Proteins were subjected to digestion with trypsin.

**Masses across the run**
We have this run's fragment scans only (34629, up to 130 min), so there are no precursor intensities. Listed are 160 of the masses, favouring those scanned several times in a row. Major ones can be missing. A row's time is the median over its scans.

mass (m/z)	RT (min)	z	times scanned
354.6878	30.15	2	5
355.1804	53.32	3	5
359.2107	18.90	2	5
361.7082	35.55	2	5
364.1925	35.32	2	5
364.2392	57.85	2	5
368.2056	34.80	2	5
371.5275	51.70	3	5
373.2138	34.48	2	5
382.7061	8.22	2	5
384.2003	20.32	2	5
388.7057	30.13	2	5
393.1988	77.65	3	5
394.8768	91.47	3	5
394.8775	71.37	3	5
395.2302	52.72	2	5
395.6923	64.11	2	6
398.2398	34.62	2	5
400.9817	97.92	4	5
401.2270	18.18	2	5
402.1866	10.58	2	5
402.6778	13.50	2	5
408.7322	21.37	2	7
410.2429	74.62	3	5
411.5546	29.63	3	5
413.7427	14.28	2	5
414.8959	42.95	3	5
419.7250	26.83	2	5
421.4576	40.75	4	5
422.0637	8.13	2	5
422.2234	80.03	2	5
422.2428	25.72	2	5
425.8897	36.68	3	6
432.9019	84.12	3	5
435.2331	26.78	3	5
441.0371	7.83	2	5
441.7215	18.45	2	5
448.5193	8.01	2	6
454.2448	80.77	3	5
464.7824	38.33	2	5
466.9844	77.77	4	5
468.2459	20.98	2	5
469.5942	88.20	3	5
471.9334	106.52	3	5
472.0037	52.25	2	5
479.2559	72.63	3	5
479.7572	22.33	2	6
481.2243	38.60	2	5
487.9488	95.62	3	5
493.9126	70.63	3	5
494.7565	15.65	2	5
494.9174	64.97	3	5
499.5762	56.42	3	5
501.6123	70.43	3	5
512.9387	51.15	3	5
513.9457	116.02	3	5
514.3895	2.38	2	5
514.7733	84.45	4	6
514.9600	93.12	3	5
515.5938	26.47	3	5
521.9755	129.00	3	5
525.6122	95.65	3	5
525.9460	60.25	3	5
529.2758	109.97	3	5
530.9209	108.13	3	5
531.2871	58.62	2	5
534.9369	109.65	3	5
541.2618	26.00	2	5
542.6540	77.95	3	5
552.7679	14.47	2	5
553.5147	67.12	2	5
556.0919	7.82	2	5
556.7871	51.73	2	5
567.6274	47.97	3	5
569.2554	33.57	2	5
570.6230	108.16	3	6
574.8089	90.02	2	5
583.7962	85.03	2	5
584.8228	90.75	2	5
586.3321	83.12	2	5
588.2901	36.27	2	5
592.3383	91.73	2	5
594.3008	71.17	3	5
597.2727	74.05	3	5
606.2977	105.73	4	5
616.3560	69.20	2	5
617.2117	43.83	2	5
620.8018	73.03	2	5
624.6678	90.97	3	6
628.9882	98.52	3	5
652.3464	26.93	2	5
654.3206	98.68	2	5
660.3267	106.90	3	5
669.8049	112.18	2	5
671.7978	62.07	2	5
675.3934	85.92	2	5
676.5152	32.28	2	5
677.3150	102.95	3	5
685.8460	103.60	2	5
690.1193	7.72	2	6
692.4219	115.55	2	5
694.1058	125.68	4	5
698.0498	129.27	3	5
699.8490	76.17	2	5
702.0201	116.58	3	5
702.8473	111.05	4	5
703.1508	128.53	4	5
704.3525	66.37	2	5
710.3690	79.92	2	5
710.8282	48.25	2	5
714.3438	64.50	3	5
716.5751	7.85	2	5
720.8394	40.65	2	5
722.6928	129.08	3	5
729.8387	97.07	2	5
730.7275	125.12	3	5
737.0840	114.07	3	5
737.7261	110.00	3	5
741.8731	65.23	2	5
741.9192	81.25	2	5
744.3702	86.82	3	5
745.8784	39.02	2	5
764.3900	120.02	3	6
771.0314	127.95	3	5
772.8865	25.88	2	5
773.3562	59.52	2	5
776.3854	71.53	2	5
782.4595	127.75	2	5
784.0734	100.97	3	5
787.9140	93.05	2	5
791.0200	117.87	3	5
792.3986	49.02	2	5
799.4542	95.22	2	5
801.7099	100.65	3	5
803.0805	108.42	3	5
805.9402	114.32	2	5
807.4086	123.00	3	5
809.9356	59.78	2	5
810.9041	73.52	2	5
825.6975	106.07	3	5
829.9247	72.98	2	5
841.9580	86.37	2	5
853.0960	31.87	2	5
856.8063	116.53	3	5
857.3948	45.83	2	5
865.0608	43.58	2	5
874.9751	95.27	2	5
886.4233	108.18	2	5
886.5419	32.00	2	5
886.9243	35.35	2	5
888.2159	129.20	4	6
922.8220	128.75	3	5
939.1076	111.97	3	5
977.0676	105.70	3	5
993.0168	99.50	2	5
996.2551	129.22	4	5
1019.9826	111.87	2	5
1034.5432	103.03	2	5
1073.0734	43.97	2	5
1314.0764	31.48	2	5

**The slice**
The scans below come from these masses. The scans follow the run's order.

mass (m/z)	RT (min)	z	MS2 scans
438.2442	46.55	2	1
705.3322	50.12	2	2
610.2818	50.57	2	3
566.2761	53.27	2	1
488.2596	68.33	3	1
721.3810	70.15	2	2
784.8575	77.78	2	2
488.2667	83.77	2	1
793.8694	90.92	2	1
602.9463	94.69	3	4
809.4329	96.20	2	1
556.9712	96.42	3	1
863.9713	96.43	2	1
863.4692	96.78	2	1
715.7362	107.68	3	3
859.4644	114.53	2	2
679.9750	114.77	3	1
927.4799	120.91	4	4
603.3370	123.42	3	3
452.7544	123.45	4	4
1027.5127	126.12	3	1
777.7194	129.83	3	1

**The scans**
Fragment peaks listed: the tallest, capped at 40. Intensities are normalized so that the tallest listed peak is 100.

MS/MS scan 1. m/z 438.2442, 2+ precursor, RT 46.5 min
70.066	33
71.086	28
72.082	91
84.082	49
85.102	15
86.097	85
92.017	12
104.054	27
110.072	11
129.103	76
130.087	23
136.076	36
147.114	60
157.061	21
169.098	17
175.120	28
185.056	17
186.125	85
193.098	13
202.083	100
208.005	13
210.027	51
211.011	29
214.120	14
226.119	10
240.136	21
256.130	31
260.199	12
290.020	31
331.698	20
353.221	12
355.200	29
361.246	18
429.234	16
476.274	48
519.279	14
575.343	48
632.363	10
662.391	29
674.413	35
Putative peptide: SNVVDTLK
Certainty: 99%
Marked peaks: 72.082 imm(V), 84.082 imm(K-NH3), 86.097 imm(L/I), 129.103 y1-H2O, 130.087 y1-NH3, 147.114 y1, 185.056 b2-NH3, 186.125 int NV-CO, 202.083 b2, 214.120 int NV, 260.199 y2, 361.246 y3, 429.234 int VDTL, 476.274 y4, 575.343 y5, 674.413 y6

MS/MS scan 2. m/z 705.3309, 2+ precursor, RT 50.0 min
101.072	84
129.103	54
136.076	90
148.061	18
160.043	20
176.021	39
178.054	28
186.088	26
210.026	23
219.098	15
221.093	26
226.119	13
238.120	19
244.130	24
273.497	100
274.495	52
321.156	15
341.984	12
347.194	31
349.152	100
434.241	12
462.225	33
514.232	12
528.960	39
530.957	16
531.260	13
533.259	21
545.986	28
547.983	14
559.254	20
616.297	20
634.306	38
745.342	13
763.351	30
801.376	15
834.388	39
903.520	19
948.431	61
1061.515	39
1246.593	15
Putative peptide: YGQLNAETADKAE
Certainty: 99%
Marked peaks: 101.072 imm(Q), 136.076 imm(Y), 148.061 y1, 186.088 int GQ, 219.098 y2, 221.093 b2, 244.130 int DK, 321.156 a3, 347.194 y3, 349.152 b3, 462.225 y4, 531.260 y10++, 533.259 y5, 559.254 b5-NH3, 616.297 y6-H2O, 634.306 y6, 745.342 y7-H2O, 763.351 y7, 834.388 y8, 1061.515 y10, 1246.593 y12

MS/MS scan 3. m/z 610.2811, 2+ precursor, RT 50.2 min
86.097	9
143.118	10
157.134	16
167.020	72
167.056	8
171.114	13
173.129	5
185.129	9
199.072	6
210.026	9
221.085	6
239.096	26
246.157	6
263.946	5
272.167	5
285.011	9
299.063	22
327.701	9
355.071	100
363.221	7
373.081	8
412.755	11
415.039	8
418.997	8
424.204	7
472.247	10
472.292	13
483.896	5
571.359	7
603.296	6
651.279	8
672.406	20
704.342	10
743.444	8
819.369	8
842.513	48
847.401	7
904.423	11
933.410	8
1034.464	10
Putative peptide: ESVGPVSNMDGK
Certainty: 90%
Marked peaks: 199.072 b2-H2O, 424.204 y8++, 651.279 y6, 847.401 y8, 904.423 y9

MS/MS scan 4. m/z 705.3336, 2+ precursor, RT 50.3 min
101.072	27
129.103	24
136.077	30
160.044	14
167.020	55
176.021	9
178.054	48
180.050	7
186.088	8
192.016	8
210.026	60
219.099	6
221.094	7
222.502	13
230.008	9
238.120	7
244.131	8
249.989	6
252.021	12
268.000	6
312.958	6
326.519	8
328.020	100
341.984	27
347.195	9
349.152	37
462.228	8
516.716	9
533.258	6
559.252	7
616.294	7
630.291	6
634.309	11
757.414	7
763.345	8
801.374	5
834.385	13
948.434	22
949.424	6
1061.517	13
Same precursor as scan 2 and at about the same time. Recurring here: that scan's b3, y2, y3, y5, y6, y7, y8 and y10.
Putative peptide: YGQLNAETADKAE
Certainty: 99%
Marked peaks: 101.072 imm(Q), 136.077 imm(Y), 219.099 y2, 221.094 b2, 347.195 y3, 349.152 b3, 462.228 b4, 533.258 y5, 559.252 b5-NH3, 616.294 y6-H2O, 630.291 b6-NH3, 634.309 y6, 763.345 y7, 834.385 y8, 948.434 b9, 1061.517 y10

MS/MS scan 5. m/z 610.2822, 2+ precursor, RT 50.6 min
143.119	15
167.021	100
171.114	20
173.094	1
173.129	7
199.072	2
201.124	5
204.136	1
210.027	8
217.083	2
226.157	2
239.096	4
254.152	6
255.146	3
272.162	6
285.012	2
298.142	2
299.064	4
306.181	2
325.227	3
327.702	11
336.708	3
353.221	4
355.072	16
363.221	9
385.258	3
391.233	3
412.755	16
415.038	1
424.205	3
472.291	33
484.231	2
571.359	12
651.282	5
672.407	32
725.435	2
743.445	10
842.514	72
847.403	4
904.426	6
The same precursor as scan 3 and at about the same time. The peaks in common include that scan's y6, y8, y8++ and y9.
Putative peptide: ESVGPVSNMDGK
Certainty: 90%
Marked peaks: 199.072 b2-H2O, 204.136 y2, 217.083 b2, 298.142 b3-H2O, 424.205 y8++, 651.282 y6, 847.403 y8, 904.426 y9

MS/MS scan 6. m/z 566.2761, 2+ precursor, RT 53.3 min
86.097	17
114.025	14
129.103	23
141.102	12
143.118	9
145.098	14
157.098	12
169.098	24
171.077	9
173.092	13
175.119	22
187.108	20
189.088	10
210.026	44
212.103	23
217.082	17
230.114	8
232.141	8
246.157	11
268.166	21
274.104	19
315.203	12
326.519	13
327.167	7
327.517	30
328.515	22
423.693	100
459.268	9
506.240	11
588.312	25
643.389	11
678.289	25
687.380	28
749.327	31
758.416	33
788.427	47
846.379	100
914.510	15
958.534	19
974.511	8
Putative peptide: VSVPAGDMEAR
Certainty: 99%
Marked peaks: 169.098 b2-H2O, 175.119 y1, 187.108 b2, 246.157 y2, 268.166 b3-H2O, 423.693 y8++, 506.240 y4, 678.289 y6, 749.327 y7, 846.379 y8

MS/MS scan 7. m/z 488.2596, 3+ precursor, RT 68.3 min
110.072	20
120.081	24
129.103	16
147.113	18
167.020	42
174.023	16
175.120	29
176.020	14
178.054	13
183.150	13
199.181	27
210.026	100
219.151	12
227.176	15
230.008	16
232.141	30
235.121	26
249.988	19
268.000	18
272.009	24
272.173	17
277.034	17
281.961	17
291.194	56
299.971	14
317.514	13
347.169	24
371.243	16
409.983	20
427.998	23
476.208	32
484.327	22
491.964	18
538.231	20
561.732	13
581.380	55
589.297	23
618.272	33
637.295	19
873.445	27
Putative peptide: N(+0.98)GHEVVASSPLVPR
Certainty: 95%
Marked peaks: 110.072 imm(H), 175.120 y1, 272.173 y2, 291.194 y5++, 371.243 y3, 484.327 y4, 538.231 b5, 581.380 y5, 637.295 b6

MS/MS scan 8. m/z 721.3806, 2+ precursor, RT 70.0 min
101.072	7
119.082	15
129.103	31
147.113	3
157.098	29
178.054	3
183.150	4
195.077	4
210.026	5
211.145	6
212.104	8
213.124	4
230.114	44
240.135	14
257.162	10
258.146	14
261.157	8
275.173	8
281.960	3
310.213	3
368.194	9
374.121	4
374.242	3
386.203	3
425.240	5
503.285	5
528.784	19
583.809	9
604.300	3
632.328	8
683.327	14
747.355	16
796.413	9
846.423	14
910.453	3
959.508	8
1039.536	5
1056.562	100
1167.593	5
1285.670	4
Putative peptide: GVTQPLVDEEINK
Certainty: 99%
Marked peaks: 101.072 imm(Q), 129.103 a2, 147.113 y1, 157.098 b2, 183.150 int PL-CO, 211.145 int PL, 212.104 int TQ-H2O, 230.114 int TQ, 240.135 b3-H2O, 258.146 b3, 261.157 y2, 310.213 int PLV, 368.194 b4-H2O, 374.121 int DEE, 374.242 y3, 386.203 b4, 425.240 int PLVD, 503.285 y4, 528.784 y9++, 583.809 y10-H2O++, 632.328 y5, 683.327 int PLVDEE, 747.355 y6, 846.423 y7, 959.508 y8, 1039.536 y9-NH3, 1056.562 y9, 1167.593 y10-NH3, 1285.670 y11

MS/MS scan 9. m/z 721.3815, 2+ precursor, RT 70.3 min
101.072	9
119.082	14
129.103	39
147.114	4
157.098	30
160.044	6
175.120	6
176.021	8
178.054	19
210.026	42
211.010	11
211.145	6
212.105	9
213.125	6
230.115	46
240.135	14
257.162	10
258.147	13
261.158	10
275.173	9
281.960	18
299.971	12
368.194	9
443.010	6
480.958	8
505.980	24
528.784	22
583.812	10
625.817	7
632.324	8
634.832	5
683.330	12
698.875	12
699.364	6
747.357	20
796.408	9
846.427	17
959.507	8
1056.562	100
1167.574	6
Same precursor as scan 8 and at about the same time. The peaks in common include that scan's y1, y2, y5, y6, y7, y8, y9 and y9++.
Putative peptide: GVTQPLVDEEINK
Certainty: 99%
Marked peaks: 101.072 imm(Q), 129.103 a2, 147.114 y1, 157.098 b2, 211.145 int PL, 212.105 int TQ-H2O, 230.115 int TQ, 240.135 b3-H2O, 258.147 b3, 261.158 y2, 368.194 b4-H2O, 528.784 y9++, 583.812 y10-H2O++, 632.324 y5, 634.832 y11-NH3++, 683.330 int PLVDEE, 747.357 y6, 846.427 y7, 959.507 y8, 1056.562 y9

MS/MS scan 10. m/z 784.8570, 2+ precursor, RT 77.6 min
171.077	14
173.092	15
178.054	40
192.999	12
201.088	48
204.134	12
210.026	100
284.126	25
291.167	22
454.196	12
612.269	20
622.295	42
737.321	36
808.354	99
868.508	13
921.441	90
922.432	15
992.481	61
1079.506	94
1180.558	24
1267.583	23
Putative peptide: EATSTSALADAMESGK
Certainty: 99%
Marked peaks: 173.092 a2, 201.088 b2, 204.134 y2, 284.126 b3-H2O, 291.167 y3, 622.295 y6, 737.321 y7, 808.354 y8, 921.441 y9, 992.481 y10, 1079.506 y11, 1180.558 y12, 1267.583 y13

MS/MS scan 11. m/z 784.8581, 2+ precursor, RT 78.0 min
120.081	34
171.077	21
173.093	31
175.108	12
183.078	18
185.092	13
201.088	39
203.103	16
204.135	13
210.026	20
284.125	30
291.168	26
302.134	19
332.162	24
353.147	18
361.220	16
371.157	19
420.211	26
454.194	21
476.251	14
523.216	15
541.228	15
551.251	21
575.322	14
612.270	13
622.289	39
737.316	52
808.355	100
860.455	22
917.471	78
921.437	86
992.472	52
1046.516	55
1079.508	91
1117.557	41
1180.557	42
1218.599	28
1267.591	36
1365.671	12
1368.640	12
Same precursor as scan 10 and at about the same time. Shared peaks include scan 10's y6, y7, y8, y9, y10, y11, y12 and y13.
Putative peptide: EATSTSALADAMESGK
Certainty: 99%
Marked peaks: 173.093 a2, 183.078 b2-H2O, 201.088 b2, 204.135 y2, 284.125 b3-H2O, 291.168 y3, 302.134 b3, 371.157 b4-H2O, 420.211 y4, 551.251 y5, 622.289 y6, 737.316 y7, 808.355 y8, 921.437 y9, 992.472 y10, 1079.508 y11, 1180.557 y12, 1267.591 y13, 1368.640 y14
Another precursor seems to contribute: TTFTAEGGEVVDSVR, 2+, precursor 784.38. Ions: 203.103 b2, 361.220 y3, 476.251 y4, 860.455 y8, 917.471 y9, 1046.516 y10, 1117.557 y11, 1218.599 y12, 1365.671 y13

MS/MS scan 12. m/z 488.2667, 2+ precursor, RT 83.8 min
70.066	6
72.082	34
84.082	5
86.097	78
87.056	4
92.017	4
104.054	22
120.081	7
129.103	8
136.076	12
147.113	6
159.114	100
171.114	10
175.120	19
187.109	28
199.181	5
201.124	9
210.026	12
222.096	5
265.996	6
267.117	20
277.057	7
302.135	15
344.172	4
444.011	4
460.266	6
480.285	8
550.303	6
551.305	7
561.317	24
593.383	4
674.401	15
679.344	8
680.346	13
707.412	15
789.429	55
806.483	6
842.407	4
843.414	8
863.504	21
Putative peptide: SVDITVWR
Certainty: 99%
Marked peaks: 72.082 imm(V), 86.097 imm(L/I), 159.114 a2, 175.120 y1, 187.109 b2, 201.124 int TV, 302.135 b3, 344.172 y2-NH3, 460.266 y3, 561.317 y4, 674.401 y5, 789.429 y6
Another precursor seems to contribute: LGVNLGYLK, 2+, precursor 488.79. Ions: 147.113 y1, 171.114 b2, 480.285 y4, 707.412 y6, 806.483 y7, 863.504 y8

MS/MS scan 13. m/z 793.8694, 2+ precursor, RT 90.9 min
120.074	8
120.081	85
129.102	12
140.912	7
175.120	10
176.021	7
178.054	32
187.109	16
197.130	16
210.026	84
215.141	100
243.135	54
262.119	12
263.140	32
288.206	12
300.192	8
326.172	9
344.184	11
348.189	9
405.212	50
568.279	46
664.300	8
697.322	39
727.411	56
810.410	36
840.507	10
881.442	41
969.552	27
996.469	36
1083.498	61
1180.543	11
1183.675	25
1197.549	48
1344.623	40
Putative peptide: EIFNSDALEYGGSGK
Certainty: 99%
Marked peaks: 120.081 imm(F), 129.102 y1-H2O, 187.109 y2-NH3, 215.141 a2, 243.135 b2, 262.119 int FN, 348.189 y4, 405.212 y5, 568.279 y6, 664.300 y13-NH3++, 697.322 y7, 810.410 y8, 881.442 y9, 996.469 y10, 1083.498 y11, 1197.549 y12, 1344.623 y13

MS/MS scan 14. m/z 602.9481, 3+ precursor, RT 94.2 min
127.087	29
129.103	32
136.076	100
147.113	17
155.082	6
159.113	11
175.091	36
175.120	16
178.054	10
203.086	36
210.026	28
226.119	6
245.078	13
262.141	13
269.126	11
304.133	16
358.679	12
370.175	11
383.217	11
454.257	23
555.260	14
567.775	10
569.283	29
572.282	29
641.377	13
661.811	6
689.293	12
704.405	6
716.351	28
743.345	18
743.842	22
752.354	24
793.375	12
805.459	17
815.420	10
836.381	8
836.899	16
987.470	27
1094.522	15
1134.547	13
Putative peptide: AMTPGNTFGDVFDAHAR
Certainty: 99%
Marked peaks: 127.087 int PG-CO, 155.082 int PG, 175.091 a2, 175.120 y1, 203.086 b2, 269.126 int PGN, 304.133 b3, 358.679 y6++, 370.175 int TPGN, 383.217 y3, 454.257 y4, 567.775 y10++, 569.283 y5, 716.351 y6, 743.345 y14-H2O++, 743.842 y14-NH3++, 752.354 y14++, 815.420 y7, 987.470 y9, 1134.547 y10

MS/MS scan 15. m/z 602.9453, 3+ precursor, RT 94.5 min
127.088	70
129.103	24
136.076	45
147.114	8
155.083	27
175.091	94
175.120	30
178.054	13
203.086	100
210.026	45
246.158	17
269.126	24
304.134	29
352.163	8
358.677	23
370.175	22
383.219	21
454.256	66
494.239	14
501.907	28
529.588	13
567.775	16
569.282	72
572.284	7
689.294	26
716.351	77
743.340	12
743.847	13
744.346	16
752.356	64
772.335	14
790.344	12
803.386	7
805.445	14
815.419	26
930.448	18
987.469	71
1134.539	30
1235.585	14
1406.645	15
Same precursor as scan 14 and at about the same time. Recurring here: that scan's y5, y6, y6++, y7, y9, y10, y10++ and y14++.
Putative peptide: AMTPGNTFGDVFDAHAR
Certainty: 99%
Marked peaks: 127.088 int PG-CO, 155.083 int PG, 175.091 a2, 175.120 y1, 203.086 b2, 246.158 y2, 269.126 int PGN, 304.134 b3, 358.677 y6++, 370.175 int TPGN, 383.219 y3, 454.256 y4, 494.239 y9++, 501.907 y14+++, 567.775 y10++, 569.282 y5, 716.351 y6, 743.847 y14-NH3++, 744.346 y14-NH3++ isotope, 752.356 y14++, 772.335 b15-H2O++, 815.419 y7, 930.448 y8, 987.469 y9, 1134.539 y10, 1235.585 y11, 1406.645 y13

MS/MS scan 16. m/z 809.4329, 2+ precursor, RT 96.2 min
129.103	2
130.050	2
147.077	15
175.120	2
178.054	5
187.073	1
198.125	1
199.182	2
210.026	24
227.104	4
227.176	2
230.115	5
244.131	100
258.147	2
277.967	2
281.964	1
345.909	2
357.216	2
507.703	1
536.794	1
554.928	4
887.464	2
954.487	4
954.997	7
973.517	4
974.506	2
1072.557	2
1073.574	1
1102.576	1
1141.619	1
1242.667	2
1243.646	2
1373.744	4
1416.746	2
Putative peptide: LLSKWDTEVSTLPQ at M+1
Certainty: 90%
Marked peaks: 130.050 y1-NH3, 147.077 y1, 199.182 a2, 227.104 y2-NH3, 227.176 b2, 244.131 y2, 357.216 y3, 536.794 b9++, 973.517 b8, 1072.557 b9, 1141.619 b10-H2O, 1242.667 b11-H2O, 1243.646 b11-NH3, 1373.744 b12

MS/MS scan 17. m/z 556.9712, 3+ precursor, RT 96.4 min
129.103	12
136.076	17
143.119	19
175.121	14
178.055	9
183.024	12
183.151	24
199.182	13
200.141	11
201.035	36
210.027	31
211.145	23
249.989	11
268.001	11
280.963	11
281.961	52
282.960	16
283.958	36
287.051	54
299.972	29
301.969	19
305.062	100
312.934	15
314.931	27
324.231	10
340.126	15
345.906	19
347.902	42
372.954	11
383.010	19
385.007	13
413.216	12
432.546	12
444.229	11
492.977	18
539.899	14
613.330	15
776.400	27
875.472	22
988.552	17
Putative peptide: ENNIPIIVYSIHEK
Certainty: 90%
Marked peaks: 129.103 y1-H2O, 136.076 imm(Y), 340.126 b3-H2O, 413.216 y3, 613.330 y5, 776.400 y6, 875.472 y7, 988.552 y8

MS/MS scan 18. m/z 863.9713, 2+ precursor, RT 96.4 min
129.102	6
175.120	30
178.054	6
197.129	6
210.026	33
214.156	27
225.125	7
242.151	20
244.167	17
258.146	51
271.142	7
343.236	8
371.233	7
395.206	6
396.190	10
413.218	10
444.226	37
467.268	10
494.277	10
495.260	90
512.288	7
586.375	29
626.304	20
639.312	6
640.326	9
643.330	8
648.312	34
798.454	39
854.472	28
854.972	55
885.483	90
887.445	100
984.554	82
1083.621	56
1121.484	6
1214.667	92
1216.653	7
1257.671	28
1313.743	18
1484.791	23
Putative peptide: QLGNVMVVSPDVGGVVR at M+1
Certainty: 99%
Marked peaks: 175.120 y1, 214.156 a2, 225.125 b2-NH3, 242.151 b2, 271.142 int GNV, 395.206 b4-H2O, 396.190 b4-NH3, 413.218 b4, 494.277 b5-H2O, 495.260 b5-NH3, 512.288 b5, 586.375 y6, 626.304 b6-NH3, 643.330 b6, 798.454 y8, 854.472 p-H2O++, 854.972 p-NH3++, 885.483 y9, 984.554 y10, 1083.621 y11, 1214.667 y12, 1313.743 y13, 1484.791 y15

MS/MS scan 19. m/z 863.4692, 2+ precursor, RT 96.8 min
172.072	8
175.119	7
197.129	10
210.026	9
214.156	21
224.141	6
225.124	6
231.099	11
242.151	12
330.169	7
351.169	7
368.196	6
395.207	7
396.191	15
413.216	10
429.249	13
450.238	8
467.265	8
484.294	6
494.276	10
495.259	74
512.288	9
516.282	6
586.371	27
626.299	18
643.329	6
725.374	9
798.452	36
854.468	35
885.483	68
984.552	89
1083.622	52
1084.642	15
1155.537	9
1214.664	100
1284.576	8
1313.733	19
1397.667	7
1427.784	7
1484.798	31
Putative peptide: QLGNVMVVSPDVGGVVR
Certainty: 99%
Marked peaks: 172.072 int GN, 175.119 y1, 214.156 a2, 224.141 b2-H2O, 225.124 b2-NH3, 242.151 b2, 395.207 b4-H2O, 396.191 b4-NH3, 413.216 b4, 484.294 a5, 494.276 b5-H2O, 495.259 b5-NH3, 512.288 b5, 586.371 y6, 626.299 b6-NH3, 643.329 b6, 725.374 b7-NH3, 798.452 y8, 854.468 p-H2O++, 885.483 y9, 984.552 y10, 1083.622 y11, 1214.664 y12, 1313.733 y13, 1427.784 y14, 1484.798 y15
Another precursor seems to contribute: TEVLEAEEYFSPGQK, 2+, precursor 863.91. Ions: 231.099 b2, 330.169 b3, 429.249 y4, 516.282 y5, 1155.537 y10, 1284.576 y11, 1397.667 y12

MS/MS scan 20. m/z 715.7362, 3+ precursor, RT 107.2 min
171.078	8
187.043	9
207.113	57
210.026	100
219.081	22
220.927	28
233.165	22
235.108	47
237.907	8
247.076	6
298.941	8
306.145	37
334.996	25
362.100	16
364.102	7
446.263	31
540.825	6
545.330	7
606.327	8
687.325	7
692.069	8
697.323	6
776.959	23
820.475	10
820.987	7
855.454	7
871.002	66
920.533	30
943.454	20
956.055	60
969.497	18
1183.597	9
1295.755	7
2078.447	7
Putative peptide: AYAVTSPARLDVLKDVPTTK
Certainty: 90%
Marked peaks: 207.113 a2, 235.108 b2, 306.145 b3, 446.263 y4, 545.330 y5, 776.959 y14++, 820.475 y15++, 871.002 y16++, 920.533 y17++, 956.055 y18++

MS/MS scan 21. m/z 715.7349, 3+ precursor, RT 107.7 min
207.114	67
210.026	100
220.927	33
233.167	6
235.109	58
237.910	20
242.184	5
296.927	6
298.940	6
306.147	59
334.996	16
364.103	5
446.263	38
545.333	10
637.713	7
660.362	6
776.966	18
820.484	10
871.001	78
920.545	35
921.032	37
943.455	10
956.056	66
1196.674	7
The same precursor as scan 20 and at about the same time. Recurring here: that scan's b3, y4, y5, y14++, y15++, y16++, y17++ and y18++.
Putative peptide: AYAVTSPARLDVLKDVPTTK
Certainty: 90%
Marked peaks: 207.114 a2, 235.109 b2, 306.147 b3, 446.263 y4, 545.333 y5, 660.362 y6, 776.966 y14++, 820.484 y15++, 871.001 y16++, 920.545 y17++, 956.056 y18++

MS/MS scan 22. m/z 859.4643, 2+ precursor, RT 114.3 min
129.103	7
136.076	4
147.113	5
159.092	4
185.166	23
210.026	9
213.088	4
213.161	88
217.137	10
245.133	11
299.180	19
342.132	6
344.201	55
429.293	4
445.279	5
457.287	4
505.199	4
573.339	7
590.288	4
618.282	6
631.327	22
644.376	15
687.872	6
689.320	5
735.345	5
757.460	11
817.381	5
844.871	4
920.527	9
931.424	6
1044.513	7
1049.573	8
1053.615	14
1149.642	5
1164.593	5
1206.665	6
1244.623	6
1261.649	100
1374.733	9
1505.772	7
Putative peptide: VLMLPDEYLAQNIAK
Certainty: 99%
Marked peaks: 129.103 y1-H2O, 136.076 imm(Y), 147.113 y1, 185.166 a2, 213.088 int PD, 213.161 b2, 217.137 int LM-CO, 245.133 int LM, 342.132 int PDE, 344.201 b3, 429.293 a4, 445.279 y4, 457.287 b4, 505.199 int PDEY, 573.339 y5, 618.282 int PDEYL, 631.327 y11++, 644.376 y6, 687.872 y12++, 689.320 int PDEYLA, 757.460 y7, 920.527 y8, 1049.573 y9, 1164.593 y10, 1244.623 y11-NH3, 1261.649 y11, 1374.733 y12, 1505.772 y13

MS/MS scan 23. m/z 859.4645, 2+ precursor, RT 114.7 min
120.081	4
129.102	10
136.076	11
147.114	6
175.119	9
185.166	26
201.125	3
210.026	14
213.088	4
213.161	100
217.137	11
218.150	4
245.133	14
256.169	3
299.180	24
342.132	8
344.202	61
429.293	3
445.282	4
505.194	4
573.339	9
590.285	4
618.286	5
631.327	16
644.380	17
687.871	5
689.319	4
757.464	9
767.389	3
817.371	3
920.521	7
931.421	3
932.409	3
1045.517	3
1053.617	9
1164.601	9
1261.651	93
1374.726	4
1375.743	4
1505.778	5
The same precursor as scan 22 and at about the same time. Shared peaks include that scan's y7, y8, y10, y11, y11++, y12, y12++ and y13.
Putative peptide: VLMLPDEYLAQNIAK
Certainty: 99%
Marked peaks: 129.102 y1-H2O, 136.076 imm(Y), 147.114 y1, 185.166 a2, 201.125 y2-NH3, 213.088 int PD, 213.161 b2, 217.137 int LM-CO, 218.150 y2, 245.133 int LM, 342.132 int PDE, 344.202 b3, 445.282 y4, 505.194 int PDEY, 573.339 y5, 618.286 int PDEYL, 631.327 y11++, 644.380 y6, 687.871 y12++, 689.319 int PDEYLA, 757.464 y7, 920.521 y8, 1164.601 y10, 1261.651 y11, 1374.726 y12, 1505.778 y13

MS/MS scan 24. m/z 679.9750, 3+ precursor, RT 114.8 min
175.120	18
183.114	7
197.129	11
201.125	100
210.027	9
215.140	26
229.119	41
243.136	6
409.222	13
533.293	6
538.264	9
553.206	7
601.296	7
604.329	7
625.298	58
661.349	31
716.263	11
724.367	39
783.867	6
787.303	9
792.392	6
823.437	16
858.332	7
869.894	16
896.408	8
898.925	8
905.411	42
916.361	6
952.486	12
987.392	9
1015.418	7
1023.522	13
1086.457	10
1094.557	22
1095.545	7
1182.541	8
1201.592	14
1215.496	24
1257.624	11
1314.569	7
Putative peptide: DLAGDGDHYAAEVVSESFR
Certainty: 99%
Marked peaks: 175.120 y1, 201.125 a2, 229.119 b2, 409.222 y3, 538.264 y4, 625.298 y5, 724.367 y6, 783.867 y14++, 823.437 y7, 869.894 y16++, 896.408 y17-H2O++, 905.411 y17++, 952.486 y8, 1015.418 b10, 1023.522 y9, 1086.457 b11, 1094.557 y10, 1215.496 b12, 1257.624 y11, 1314.569 b13

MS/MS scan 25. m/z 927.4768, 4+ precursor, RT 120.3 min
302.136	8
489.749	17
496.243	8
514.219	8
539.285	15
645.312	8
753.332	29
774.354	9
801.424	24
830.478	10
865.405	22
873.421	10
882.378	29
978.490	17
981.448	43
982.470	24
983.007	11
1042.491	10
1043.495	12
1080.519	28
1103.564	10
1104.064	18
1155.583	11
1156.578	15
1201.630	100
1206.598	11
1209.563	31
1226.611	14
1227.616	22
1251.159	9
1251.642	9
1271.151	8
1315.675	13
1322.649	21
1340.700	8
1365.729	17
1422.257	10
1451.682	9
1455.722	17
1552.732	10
Putative peptide: NPPEDVNVIVEVPVGGQPIKYEMDKEAGTLVVDR
Certainty: 60%
Marked peaks: 801.424 y22+++, 830.478 y8, 865.405 b8, 978.490 b9, 1103.564 y20++, 1104.064 y20++ isotope, 1201.630 y22++, 1206.598 b11, 1251.159 y23++, 1315.675 y24++

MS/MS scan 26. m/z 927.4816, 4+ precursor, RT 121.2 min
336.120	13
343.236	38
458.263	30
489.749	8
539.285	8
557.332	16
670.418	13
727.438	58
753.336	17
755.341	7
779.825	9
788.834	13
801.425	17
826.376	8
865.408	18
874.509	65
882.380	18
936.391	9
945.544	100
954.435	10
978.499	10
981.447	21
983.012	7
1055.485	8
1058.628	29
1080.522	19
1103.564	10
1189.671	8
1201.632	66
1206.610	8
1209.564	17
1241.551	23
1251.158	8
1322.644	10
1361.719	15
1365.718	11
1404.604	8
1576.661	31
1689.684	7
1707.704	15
Putative peptide: NPPEDVNVIVEVPVGGQPIKYEMDKEAGTLVVDR
Certainty: 60%
Marked peaks: 801.425 y22+++, 865.408 b8, 978.499 b9, 1103.564 y20++, 1201.632 y22++, 1206.610 b11, 1251.158 y23++, 1365.718 b25-H2O++

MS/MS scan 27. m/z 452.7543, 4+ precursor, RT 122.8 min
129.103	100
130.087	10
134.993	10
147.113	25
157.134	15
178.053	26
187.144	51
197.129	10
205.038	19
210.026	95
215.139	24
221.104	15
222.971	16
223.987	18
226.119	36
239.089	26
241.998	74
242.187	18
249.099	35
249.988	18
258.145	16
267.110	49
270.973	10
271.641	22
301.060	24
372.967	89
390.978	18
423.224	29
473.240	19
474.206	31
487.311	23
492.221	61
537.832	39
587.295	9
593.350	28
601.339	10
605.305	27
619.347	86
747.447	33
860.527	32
Putative peptide: EHPQIETLLKPVFEK
Certainty: 99%
Marked peaks: 129.103 y1-H2O, 130.087 y1-NH3, 147.113 y1, 187.144 int TL-CO, 197.129 int PV, 215.139 int TL, 226.119 int PQ, 242.187 int LK, 249.099 b2-H2O, 258.145 y2-H2O, 267.110 b2, 423.224 y3, 473.240 int PVFE, 474.206 b4-H2O, 487.311 y8++, 492.221 b4, 537.832 y9++, 587.295 b5-H2O, 593.350 y10-H2O++, 601.339 y5-H2O, 605.305 b5, 619.347 y5, 747.447 y6, 860.527 y7

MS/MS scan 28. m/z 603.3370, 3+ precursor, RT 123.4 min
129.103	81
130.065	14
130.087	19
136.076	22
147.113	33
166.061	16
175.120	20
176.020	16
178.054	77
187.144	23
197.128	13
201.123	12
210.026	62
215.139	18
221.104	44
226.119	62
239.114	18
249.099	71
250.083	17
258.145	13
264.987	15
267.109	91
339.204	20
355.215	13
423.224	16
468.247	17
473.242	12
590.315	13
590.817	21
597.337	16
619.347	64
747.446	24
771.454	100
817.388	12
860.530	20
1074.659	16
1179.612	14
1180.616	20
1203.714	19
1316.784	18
The same neutral mass as scan 27, at another charge. The peaks in common include that scan's b2, y1, y3, y5, y6 and y7.
Putative peptide: EHPQIETLLKPVFEK
Certainty: 99%
Marked peaks: 129.103 y1-H2O, 130.087 y1-NH3, 147.113 y1, 187.144 int TL-CO, 197.128 int PV, 215.139 int TL, 226.119 int PQ, 239.114 a2, 249.099 b2-H2O, 258.145 y2-H2O, 267.109 b2, 339.204 int PQI, 423.224 y3, 468.247 int PQIE, 473.242 int PVFE, 597.337 p-H2O+++, 619.347 y5, 747.446 y6, 771.454 y13++, 817.388 b7-H2O, 860.530 y7, 1074.659 y9, 1203.714 y10, 1316.784 y11

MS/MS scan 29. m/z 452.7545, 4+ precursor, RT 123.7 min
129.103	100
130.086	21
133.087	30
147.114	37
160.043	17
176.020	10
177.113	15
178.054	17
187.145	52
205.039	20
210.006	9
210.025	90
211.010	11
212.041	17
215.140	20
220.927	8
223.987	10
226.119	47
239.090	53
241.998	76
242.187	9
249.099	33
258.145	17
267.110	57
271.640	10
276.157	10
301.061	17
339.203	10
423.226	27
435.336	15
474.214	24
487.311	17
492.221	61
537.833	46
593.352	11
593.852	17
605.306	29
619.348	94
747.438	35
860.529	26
Same neutral mass as scan 28, at another charge and at about the same time. Recurring here: scan 28's b2, y1, y3, y5, y6 and y7.
Putative peptide: EHPQIETLLKPVFEK
Certainty: 99%
Marked peaks: 129.103 y1-H2O, 130.086 y1-NH3, 147.114 y1, 187.145 int TL-CO, 215.140 int TL, 226.119 int PQ, 242.187 int LK, 249.099 b2-H2O, 258.145 y2-H2O, 267.110 b2, 276.157 y2, 339.203 int PQI, 423.226 y3, 474.214 b4-H2O, 487.311 y8++, 492.221 b4, 537.833 y9++, 593.352 y10-H2O++, 605.306 b5, 619.348 y5, 747.438 y6, 860.529 y7

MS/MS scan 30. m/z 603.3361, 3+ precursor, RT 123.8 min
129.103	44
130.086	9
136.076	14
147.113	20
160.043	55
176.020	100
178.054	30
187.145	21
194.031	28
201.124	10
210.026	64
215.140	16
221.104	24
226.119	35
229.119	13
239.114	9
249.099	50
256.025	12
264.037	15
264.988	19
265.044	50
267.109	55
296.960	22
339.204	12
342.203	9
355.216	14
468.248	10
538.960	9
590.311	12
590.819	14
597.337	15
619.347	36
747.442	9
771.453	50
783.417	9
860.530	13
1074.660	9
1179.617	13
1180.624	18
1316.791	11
The same neutral mass as scan 27, at another charge. Shared peaks include that scan's b2, y1, y5, y6 and y7.
Putative peptide: EHPQIETLLKPVFEK
Certainty: 99%
Marked peaks: 129.103 y1-H2O, 130.086 y1-NH3, 147.113 y1, 239.114 a2, 249.099 b2-H2O, 267.109 b2, 339.204 int PQI, 468.248 int PQIE, 597.337 p-H2O+++, 619.347 y5, 747.442 y6, 771.453 y13++, 860.530 y7, 1074.660 y9, 1316.791 y11

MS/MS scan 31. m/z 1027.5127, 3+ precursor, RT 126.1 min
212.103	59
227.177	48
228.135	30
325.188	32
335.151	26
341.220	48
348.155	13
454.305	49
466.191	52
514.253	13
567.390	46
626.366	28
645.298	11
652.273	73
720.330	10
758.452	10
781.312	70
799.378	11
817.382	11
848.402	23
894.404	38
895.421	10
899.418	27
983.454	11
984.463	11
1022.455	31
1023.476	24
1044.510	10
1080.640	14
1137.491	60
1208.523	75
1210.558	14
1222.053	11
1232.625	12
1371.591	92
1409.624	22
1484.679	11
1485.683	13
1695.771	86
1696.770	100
Putative peptide: LIINLPSTVEMATPNIYADQIEWMC(+57.02)R at M+2
Certainty: 50%
Could also be: LILNLPSTVEMATPNIYADQIEWMC(+57.02)R at M+2 [50%]
Marked peaks for the leading candidate: 212.103 int PN, 227.177 b2, 228.135 int IN, 325.188 int NLP, 335.151 y2, 341.220 int IIN, 454.305 b4, 466.191 y3, 514.253 int PSTVE, 567.390 b5, 645.298 int PSTVEM, 652.273 y4, 781.312 y5, 894.404 y6, 1022.455 y7, 1080.640 b10, 1137.491 y8, 1208.523 y9, 1371.591 y10, 1484.679 y11, 1485.683 y11 isotope, 1695.771 y13, 1696.770 y13 isotope

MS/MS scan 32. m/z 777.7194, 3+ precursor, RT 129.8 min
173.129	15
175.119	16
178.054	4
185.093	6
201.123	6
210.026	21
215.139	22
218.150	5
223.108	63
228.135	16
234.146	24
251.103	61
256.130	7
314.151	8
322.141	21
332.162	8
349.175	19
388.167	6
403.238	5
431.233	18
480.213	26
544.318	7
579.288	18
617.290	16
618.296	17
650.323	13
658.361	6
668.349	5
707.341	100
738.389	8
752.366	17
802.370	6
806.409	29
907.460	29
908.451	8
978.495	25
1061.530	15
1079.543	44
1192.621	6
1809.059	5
Putative peptide: SYAPSFVLNC(+57.02)LTATVGAVMDSK
Certainty: 99%
Marked peaks: 173.129 int TV-CO, 185.093 int PS, 201.123 int TV, 215.139 int LT, 223.108 a2, 228.135 int LN, 234.146 y2, 251.103 b2, 256.130 int APS, 322.141 b3, 332.162 int YAP, 349.175 y3, 388.167 int LNC(+57.02), 431.233 int PSFV, 480.213 y4, 544.318 int PSFVL, 579.288 y5, 650.323 y6, 658.361 int PSFVLN, 707.341 y7, 752.366 b7, 806.409 y8, 907.460 y9, 978.495 y10, 1061.530 y11-H2O, 1079.543 y11, 1192.621 y12

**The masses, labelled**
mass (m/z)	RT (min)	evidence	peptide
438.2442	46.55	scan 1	SNVVDTLK
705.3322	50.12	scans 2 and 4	YGQLNAETADKAE
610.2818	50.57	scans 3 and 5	ESVGPVSNMDGK
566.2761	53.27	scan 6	VSVPAGDMEAR
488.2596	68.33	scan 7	N(+0.98)GHEVVASSPLVPR
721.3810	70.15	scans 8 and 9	GVTQPLVDEEINK
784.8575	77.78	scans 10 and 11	EATSTSALADAMESGK
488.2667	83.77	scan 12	SVDITVWR
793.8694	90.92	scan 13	EIFNSDALEYGGSGK
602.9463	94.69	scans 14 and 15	AMTPGNTFGDVFDAHAR
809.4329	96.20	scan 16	LLSKWDTEVSTLPQ at M+1
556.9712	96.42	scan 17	ENNIPIIVYSIHEK
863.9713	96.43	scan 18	QLGNVMVVSPDVGGVVR at M+1
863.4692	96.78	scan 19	QLGNVMVVSPDVGGVVR
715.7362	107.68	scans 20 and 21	AYAVTSPARLDVLKDVPTTK
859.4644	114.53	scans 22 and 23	VLMLPDEYLAQNIAK
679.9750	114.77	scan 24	DLAGDGDHYAAEVVSESFR
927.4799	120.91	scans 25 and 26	NPPEDVNVIVEVPVGGQPIKYEMDKEAGTLVVDR (uncertain)
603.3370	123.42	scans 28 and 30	EHPQIETLLKPVFEK
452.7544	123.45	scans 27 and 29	EHPQIETLLKPVFEK
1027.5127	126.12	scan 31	LIINLPSTVEMATPNIYADQIEWMC(+57.02)R at M+2 (I or L uncertain)
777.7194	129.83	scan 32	SYAPSFVLNC(+57.02)LTATVGAVMDSK